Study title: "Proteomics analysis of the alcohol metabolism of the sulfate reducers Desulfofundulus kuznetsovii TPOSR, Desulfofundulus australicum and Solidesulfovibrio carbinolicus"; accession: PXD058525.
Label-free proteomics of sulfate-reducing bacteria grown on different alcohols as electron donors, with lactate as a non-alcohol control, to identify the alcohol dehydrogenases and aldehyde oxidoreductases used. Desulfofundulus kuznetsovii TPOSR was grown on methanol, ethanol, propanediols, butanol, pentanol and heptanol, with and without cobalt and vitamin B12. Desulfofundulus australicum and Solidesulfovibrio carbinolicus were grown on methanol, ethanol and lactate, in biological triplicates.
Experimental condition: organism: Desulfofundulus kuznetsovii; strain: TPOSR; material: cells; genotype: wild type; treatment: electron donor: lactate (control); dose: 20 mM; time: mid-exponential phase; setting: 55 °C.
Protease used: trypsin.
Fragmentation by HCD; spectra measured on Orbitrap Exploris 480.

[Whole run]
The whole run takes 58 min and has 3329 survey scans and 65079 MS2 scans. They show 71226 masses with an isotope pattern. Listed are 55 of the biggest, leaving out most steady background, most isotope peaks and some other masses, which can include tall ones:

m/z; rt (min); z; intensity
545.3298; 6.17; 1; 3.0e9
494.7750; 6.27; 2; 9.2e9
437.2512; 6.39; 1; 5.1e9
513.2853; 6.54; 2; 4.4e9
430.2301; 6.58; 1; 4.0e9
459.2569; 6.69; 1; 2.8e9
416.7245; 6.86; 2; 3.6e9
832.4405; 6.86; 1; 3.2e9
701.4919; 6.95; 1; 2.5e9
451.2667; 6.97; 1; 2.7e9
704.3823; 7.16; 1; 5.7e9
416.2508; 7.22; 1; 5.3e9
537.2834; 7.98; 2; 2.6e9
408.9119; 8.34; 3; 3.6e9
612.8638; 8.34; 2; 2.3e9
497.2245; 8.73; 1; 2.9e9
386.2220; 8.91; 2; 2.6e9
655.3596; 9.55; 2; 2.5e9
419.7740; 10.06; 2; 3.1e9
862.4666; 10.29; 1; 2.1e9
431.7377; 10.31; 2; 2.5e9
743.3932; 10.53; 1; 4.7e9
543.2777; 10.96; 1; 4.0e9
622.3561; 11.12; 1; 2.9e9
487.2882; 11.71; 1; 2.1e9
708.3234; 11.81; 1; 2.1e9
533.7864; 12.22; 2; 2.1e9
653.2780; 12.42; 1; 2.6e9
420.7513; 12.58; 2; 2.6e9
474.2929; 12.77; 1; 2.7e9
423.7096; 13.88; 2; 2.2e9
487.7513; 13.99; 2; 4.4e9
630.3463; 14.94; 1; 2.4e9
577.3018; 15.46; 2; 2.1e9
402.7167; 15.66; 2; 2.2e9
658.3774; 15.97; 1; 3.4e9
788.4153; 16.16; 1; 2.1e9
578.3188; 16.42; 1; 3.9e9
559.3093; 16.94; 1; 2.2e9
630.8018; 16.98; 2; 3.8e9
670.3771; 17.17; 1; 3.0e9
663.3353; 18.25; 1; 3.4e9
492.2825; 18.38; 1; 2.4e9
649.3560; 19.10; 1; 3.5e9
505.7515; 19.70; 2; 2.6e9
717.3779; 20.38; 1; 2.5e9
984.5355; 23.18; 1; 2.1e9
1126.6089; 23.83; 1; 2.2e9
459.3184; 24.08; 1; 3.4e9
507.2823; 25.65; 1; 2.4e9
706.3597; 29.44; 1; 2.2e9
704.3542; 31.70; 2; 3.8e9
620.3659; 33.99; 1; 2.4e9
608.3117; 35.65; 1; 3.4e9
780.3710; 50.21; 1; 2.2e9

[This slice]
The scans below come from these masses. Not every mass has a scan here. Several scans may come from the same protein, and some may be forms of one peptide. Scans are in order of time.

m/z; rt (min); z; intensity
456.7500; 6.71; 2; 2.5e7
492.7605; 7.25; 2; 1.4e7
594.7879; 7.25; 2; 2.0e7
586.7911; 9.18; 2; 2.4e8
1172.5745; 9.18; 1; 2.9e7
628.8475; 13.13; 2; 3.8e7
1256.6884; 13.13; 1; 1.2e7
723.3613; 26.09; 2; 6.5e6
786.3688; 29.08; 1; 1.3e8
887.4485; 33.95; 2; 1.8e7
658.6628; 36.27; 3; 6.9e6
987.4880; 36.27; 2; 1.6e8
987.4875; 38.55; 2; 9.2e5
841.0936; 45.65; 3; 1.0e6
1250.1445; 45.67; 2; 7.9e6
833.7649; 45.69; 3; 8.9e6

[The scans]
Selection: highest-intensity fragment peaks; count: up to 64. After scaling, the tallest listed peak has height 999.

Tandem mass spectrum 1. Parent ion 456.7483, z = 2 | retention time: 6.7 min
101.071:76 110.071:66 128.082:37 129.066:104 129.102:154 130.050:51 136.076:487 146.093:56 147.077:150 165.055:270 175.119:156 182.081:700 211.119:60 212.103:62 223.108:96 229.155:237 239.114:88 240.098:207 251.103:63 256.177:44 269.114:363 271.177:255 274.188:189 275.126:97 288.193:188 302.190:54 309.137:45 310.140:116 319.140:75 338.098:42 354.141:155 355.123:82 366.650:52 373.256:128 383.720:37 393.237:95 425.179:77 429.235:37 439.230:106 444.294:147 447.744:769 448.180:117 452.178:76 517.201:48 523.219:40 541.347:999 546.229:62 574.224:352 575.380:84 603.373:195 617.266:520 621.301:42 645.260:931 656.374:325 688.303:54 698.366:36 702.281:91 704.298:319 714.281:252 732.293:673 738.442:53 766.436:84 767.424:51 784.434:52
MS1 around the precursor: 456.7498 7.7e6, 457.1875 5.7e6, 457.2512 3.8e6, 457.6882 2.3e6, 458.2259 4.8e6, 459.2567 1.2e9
Likeliest peptide: QQDPAVVR (confident)
Fragment assignments:
y1 175.119
y2 274.188
y3 373.256
y4 444.294
y5 541.347
y5++ 271.177
y6 656.374
y7 784.434
y2-H2O 256.177
b2-H2O 239.114
b2-NH3 240.098
b3-H2O 354.141
b3-NH3 355.123
b4-NH3 452.178
b5-NH3 523.219
b6-H2O 621.301
a1 101.071
precursor-H2O++ 447.744

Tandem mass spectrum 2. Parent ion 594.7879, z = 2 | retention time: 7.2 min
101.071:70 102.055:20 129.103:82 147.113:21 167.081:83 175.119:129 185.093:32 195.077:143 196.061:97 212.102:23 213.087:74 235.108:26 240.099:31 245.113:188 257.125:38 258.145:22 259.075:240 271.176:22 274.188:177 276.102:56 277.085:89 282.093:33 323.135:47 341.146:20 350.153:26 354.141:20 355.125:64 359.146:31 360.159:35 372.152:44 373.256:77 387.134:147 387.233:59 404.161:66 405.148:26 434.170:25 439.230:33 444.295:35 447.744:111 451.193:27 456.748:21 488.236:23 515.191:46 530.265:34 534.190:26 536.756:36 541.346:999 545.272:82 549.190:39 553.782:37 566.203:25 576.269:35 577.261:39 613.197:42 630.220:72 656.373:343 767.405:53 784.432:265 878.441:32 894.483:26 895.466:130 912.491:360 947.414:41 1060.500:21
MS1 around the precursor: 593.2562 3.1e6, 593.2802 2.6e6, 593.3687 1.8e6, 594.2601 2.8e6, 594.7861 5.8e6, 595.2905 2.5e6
Relative to scan 1, the neutral mass is about 276.08 Da heavier. Recurring here: that scan's y1, y2, y3, y4, y5, y5++, y6 and y7.
Likeliest peptide: EM(ox)QQDPAVVR (confident)
Fragment assignments:
y1 175.119
y2 274.188
y3 373.256
y4 444.295
y5 541.346
y5++ 271.176
y6 656.373
y7 784.432
y8 912.491
y8++ 456.748
y9++ 530.265
b2 277.085
b3 405.148
y7-NH3 767.405
y8-H2O 894.483
y8-NH3 895.466
y8-H2O++ 447.744
b2-CH4SO 213.087
b2-H2O 259.075
b3-CH4SO 341.146
b3-H2O 387.134
b4-H2O 515.191
b5-H2O 630.220
a1 102.055
int. QQ 257.125
int. M(ox)Q 276.102
int. QQD 372.152
int. M(ox)QQ 404.161
imm(Q) 101.071

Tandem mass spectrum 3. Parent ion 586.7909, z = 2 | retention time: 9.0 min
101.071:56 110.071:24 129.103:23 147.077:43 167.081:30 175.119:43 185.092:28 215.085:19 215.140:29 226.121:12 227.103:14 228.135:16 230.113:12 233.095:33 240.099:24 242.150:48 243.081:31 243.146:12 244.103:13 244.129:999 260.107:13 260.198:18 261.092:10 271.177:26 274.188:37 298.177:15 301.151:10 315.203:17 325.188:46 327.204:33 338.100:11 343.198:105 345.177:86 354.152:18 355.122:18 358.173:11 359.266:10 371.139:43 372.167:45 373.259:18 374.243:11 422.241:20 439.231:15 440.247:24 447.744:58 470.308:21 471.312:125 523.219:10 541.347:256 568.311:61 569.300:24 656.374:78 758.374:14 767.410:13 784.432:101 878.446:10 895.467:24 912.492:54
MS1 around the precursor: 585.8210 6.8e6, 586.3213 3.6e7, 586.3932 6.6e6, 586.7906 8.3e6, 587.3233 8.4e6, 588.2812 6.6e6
Compared with scan 2, the neutral mass is about 15.99 Da lighter. Shared peaks include that scan's y1, y2, y3, y5, y5++, y6, y7 and y8. Shifted by that mass: scan 2's b2 to 261.092.
Likeliest peptide: EMQQDPAVVR (confident)
Fragment assignments:
y1 175.119
y2 274.188
y3 373.259
y5 541.347
y5++ 271.177
y6 656.374
y7 784.432
y8 912.492
b2 261.092
y7-NH3 767.410
y8-NH3 895.467
y8-H2O++ 447.744
b2-H2O 243.081
b3-H2O 371.139
a2 233.095
imm(Q) 101.071

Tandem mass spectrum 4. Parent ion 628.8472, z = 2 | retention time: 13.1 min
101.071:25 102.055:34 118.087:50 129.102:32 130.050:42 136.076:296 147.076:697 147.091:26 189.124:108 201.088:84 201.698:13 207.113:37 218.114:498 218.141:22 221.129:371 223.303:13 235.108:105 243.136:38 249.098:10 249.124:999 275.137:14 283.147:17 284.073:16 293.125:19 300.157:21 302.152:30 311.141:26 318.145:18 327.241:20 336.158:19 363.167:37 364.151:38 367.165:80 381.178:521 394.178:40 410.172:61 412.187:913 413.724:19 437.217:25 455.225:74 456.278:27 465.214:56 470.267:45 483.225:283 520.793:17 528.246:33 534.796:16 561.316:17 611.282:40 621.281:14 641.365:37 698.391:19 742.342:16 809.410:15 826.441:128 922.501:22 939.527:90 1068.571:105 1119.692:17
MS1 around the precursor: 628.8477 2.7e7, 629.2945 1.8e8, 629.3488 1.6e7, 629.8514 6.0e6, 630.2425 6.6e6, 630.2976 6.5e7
Likeliest peptide: KVVEGQGQLEAV (fairly confident)
Fragment assignments:
y1 118.087
y2 189.124
b3 327.241
b4 456.278
b6 641.365
b7 698.391
b8 826.441
b8++ 413.724
b9 939.527
b9++ 470.267
b10 1068.571
b10++ 534.796
y3-H2O 300.157
b8-NH3 809.410
b9-NH3 922.501
imm(Q) 101.071
imm(E) 102.055

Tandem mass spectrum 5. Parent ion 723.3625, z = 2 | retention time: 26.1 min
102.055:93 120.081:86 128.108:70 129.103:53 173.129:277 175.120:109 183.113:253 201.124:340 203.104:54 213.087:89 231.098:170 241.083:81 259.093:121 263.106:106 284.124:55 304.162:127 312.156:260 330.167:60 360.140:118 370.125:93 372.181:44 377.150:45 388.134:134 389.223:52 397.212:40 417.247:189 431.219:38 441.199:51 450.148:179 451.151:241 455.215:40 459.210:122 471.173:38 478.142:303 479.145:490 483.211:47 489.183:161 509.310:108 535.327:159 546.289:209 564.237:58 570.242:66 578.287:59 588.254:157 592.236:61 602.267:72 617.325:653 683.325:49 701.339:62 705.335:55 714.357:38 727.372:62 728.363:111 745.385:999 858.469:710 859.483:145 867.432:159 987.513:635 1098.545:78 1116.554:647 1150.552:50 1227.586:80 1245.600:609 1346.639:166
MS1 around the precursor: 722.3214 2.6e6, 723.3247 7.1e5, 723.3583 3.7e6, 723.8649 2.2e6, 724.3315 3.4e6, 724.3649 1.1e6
Likeliest peptide: VTEEEIQAEIER (confident)
Fragment assignments:
y1 175.120
y2 304.162
y3 417.247
y4 546.289
y5 617.325
y6 745.385
y7 858.469
y8 987.513
y9 1116.554
y10 1245.600
y11 1346.639
b2 201.124
b3 330.167
b4 459.210
b5 588.254
b6 701.339
y6-H2O 727.372
y6-NH3 728.363
y9-H2O 1098.545
y10-H2O 1227.586
b2-H2O 183.113
b3-H2O 312.156
b4-H2O 441.199
b5-H2O 570.242
b6-H2O 683.325
a2 173.129
precursor-H2O++ 714.357
int. TE-CO 203.104
int. TE-H2O 213.087
int. TE 231.098
int. EE-H2O 241.083
int. EE 259.093
int. TEE 360.140
int. EEE-H2O 370.125
int. EEE 388.134
int. TEEE 489.183
imm(E) 102.055

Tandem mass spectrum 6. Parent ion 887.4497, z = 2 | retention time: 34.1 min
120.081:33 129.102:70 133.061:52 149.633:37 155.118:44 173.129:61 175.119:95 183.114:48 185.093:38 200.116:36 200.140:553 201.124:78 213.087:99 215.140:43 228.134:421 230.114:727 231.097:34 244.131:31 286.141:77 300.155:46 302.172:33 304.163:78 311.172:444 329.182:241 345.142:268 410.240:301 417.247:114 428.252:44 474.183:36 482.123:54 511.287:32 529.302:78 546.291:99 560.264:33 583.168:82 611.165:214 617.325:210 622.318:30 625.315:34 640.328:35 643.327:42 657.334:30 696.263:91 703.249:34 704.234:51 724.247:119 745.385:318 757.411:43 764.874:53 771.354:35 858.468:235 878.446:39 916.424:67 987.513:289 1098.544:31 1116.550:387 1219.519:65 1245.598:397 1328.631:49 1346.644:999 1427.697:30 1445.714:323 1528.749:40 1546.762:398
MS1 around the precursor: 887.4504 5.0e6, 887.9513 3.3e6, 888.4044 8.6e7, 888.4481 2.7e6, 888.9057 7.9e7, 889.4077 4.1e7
Against scan 5, this peptide measures about 328.17 Da heavier. The peaks in common include that scan's y4, y5, y6, y7, y8, y9, y10 and y11. Moved by the same mass: scan 5's b2 to 529.302 (b5 here), b5 to 916.424 (b8 here).
Likeliest peptide: NITVTEEEIQAEIER (confident)
Fragment assignments:
y1 175.119
y2 304.163
y3 417.247
y4 546.291
y5 617.325
y6 745.385
y7 858.468
y8 987.513
y9 1116.550
y10 1245.598
y11 1346.644
y12 1445.714
y13 1546.762
b2 228.134
b3 329.182
b4 428.252
b5 529.302
b8 916.424
y9-H2O 1098.544
y11-H2O 1328.631
y12-H2O 1427.697
y13-H2O 1528.749
y13-H2O++ 764.874
b3-H2O 311.172
b4-H2O 410.240
b5-H2O 511.287
b6-H2O 640.328
a2 200.140
precursor-H2O++ 878.446
int. TV-CO 173.129
int. TV-H2O 183.114
int. TV 201.124
int. TE-H2O 213.087
int. IT 215.140
int. TE 231.097
int. TVT 302.172

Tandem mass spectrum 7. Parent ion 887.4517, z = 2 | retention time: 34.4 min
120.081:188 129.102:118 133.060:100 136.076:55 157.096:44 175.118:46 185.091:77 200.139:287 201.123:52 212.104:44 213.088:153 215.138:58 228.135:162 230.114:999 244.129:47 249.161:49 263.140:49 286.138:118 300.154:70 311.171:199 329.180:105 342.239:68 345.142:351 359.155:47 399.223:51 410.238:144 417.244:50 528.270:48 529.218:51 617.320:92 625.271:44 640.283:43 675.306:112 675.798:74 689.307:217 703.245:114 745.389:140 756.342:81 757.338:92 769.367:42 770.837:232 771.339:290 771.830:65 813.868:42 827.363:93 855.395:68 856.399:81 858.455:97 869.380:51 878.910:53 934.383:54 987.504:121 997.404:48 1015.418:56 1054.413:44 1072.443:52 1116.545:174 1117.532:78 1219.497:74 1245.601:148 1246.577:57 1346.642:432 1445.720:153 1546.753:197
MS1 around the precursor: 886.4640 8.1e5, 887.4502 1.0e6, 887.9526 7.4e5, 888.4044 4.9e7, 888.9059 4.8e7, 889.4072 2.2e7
Same precursor as scan 6 and at about the same time. Shared peaks include that scan's y6, y7, y8, y9, y10, y11, y12 and y13.
Likeliest peptide: NITVTEEEIQAEIER (confident)
Fragment assignments:
y1 175.118
y3 417.244
y5 617.320
y6 745.389
y7 858.455
y8 987.504
y9 1116.545
y10 1245.601
y11 1346.642
y12 1445.720
y13 1546.753
b2 228.135
b3 329.180
y4-H2O 528.270
b3-H2O 311.171
b4-H2O 410.238
b7-H2O 769.367
a2 200.139

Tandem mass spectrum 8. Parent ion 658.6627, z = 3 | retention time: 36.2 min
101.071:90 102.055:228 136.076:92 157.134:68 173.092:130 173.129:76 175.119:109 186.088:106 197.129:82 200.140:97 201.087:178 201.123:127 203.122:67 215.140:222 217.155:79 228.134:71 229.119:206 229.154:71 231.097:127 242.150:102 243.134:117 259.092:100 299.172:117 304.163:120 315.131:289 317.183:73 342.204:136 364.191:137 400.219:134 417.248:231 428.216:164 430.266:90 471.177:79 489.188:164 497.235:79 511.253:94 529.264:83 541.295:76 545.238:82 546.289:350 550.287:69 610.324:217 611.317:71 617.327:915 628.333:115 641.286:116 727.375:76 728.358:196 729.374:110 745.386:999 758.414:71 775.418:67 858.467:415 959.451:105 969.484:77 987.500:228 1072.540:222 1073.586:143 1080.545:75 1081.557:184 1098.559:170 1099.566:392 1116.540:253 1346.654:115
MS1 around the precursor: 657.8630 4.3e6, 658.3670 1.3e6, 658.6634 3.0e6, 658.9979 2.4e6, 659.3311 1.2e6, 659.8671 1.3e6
Against scan 7, this peptide measures about 200.08 Da heavier. Shared peaks include that scan's y1, y3, y5, y6, y7 and y11. Moved by the same mass: that scan's b2 to 428.216 (b4 here), b3 to 529.264 (b5 here).
Likeliest peptide: AENITVTEEEIQAEIER (confident)
Fragment assignments:
y1 175.119
y2 304.163
y3 417.248
y4 546.289
y5 617.327
y6 745.386
y7 858.467
y11 1346.654
b2 201.087
b3 315.131
b4 428.216
b5 529.264
b6 628.333
b7 729.374
y3-NH3 400.219
y6-H2O 727.375
y6-NH3 728.358
y6-H2O++ 364.191
y9-H2O 1098.559
b5-H2O 511.253
b6-H2O 610.324
a2 173.092
int. TV-CO 173.129
int. IT-H2O 197.129
int. NI-CO 200.140
int. TV 201.123
int. IT 215.140
int. NI 228.134
int. TE 231.097
int. IQ 242.150
int. EI 243.134
int. EE 259.092
imm(Q) 101.071
imm(E) 102.055

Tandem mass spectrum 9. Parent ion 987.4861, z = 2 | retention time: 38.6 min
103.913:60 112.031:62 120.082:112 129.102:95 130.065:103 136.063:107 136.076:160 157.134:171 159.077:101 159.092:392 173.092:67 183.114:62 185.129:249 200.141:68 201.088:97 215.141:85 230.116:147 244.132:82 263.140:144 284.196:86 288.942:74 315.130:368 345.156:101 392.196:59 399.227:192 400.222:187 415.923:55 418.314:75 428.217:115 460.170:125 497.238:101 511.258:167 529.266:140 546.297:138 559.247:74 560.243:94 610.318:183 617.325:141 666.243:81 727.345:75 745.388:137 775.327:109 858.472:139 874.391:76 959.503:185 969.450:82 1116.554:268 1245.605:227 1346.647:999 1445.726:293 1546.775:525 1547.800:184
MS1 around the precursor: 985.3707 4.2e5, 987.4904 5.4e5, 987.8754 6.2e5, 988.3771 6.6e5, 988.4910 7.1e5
The same neutral mass as scan 8, in a different charge state, but 2 min later. Recurring here: that scan's b3, b4, b5, y4, y5, y6, y7 and y11.
Likeliest peptide: AENITVTEEEIQAEIER (confident)
Fragment assignments:
y4 546.297
y5 617.325
y6 745.388
y7 858.472
y9 1116.554
y10 1245.605
y11 1346.647
y12 1445.726
y13 1546.775
b2 201.088
b3 315.130
b4 428.217
b5 529.266
y3-NH3 400.222
b5-H2O 511.258
b6-H2O 610.318
b9-H2O 969.450
a2 173.092
int. IT 215.141

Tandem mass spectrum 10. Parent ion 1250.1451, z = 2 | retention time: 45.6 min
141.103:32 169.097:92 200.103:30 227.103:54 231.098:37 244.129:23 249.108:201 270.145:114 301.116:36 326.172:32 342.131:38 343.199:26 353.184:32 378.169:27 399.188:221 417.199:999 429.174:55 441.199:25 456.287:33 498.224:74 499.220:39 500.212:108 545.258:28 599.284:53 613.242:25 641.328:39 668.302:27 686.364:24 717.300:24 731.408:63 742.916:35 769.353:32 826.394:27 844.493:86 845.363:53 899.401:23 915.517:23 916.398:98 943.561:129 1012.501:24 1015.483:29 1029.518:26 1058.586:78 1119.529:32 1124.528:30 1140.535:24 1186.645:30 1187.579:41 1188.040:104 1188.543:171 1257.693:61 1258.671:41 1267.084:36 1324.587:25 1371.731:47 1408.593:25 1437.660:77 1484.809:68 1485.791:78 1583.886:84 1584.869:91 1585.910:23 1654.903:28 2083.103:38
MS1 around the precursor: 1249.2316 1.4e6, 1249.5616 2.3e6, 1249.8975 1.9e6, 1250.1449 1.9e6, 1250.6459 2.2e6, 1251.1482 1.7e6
Likeliest peptide: DKVIQFLVDQANIVAQDGQPATE (confident)
Fragment assignments:
y2 249.108
y4 417.199
y5 545.258
y7 717.300
y8 845.363
y9 916.398
y10 1015.483
b2 244.129
b3 343.199
b4 456.287
b6 731.408
b7 844.493
b8 943.561
b9 1058.586
b10 1186.645
b11 1257.693
b12 1371.731
b12++ 686.364
b13 1484.809
b13++ 742.916
b14 1583.886
b15 1654.903
b19 2083.103
y2-H2O 231.098
y4-H2O 399.188
b2-NH3 227.103
b3-NH3 326.172
int. PA-CO 141.103
int. PA 169.097
int. QA 200.103
int. PAT 270.145
int. QDG 301.116
int. DQAN 429.174

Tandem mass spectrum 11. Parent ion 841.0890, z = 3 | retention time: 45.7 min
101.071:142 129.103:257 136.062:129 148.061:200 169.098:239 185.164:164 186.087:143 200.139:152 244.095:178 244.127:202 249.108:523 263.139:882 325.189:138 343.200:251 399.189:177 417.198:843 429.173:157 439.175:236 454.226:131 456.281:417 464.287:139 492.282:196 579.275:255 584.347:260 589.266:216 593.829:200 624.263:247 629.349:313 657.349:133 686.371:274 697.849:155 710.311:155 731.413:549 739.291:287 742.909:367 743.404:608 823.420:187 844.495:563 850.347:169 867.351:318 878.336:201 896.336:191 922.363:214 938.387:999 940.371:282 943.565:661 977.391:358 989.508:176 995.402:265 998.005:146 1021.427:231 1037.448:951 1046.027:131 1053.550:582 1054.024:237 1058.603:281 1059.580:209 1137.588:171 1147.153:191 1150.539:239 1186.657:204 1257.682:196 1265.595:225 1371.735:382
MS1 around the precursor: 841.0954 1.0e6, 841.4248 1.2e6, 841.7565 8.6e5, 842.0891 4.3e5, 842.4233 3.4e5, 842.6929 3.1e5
Compared with scan 10, this peptide measures about 21.97 Da heavier. The peaks in common include that scan's b9, b10, b11, b12, b12++, b13++, y2 and y4. Shifted by that mass: that scan's y8 to 867.351, y9 to 938.387, y10 to 1037.448.
Likeliest peptide: DKVIQFLVDQANIVAQDGQPATE with a sodium ion in place of a proton (+21.982 Da) (unlocalised) (fairly confident)
Fragment assignments:
y1 148.061
y2 249.108
y4 417.198
y7 739.291
y8 867.351
y9 938.387
y10 1037.448
y11 1150.539
b2 244.127
b3 343.200
b4 456.281
b5 584.347
b6 731.413
b7 844.495
b8 943.565
b9 1058.603
b10 1186.657
b10++ 593.829
b11 1257.682
b11++ 629.349
b12 1371.735
b12++ 686.371
b13++ 742.909
y4-H2O 399.189
b3-H2O 325.189
int. PA 169.098
int. AN 186.087
int. DQ 244.095
int. DQAN 429.173
imm(Q) 101.071
b13++ M+1 743.404

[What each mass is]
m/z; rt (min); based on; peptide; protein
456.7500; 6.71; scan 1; QQDPAVVR; tig
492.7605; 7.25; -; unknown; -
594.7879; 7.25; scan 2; EM(ox)QQDPAVVR; tig
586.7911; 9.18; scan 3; EMQQDPAVVR; tig
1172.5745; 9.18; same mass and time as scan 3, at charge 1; EMQQDPAVVR; tig
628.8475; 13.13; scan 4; KVVEGQGQLEAV; tig
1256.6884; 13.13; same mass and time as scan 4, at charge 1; KVVEGQGQLEAV; tig
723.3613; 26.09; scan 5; VTEEEIQAEIER; tig
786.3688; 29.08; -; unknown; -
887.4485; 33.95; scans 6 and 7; NITVTEEEIQAEIER; tig
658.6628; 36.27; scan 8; AENITVTEEEIQAEIER; tig
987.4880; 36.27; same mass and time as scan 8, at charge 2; AENITVTEEEIQAEIER; tig
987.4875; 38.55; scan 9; AENITVTEEEIQAEIER; tig
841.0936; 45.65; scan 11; DKVIQFLVDQANIVAQDGQPATE plus a sodium ion in place of a proton (+21.982 Da), site not determined; tig
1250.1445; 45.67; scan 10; DKVIQFLVDQANIVAQDGQPATE; tig
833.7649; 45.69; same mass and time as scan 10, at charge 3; DKVIQFLVDQANIVAQDGQPATE; tig

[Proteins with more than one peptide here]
- Scans 1, 2, 3, 4, 5, 6, 7, 8, 9, 10 and 11: 7 peptides of Trigger factor (tig, A0A1M6IYP4, Desulfofundulus thermosubterraneus). These scans cover residues 368-384, 388-409 and 416-438 of its 438 residues.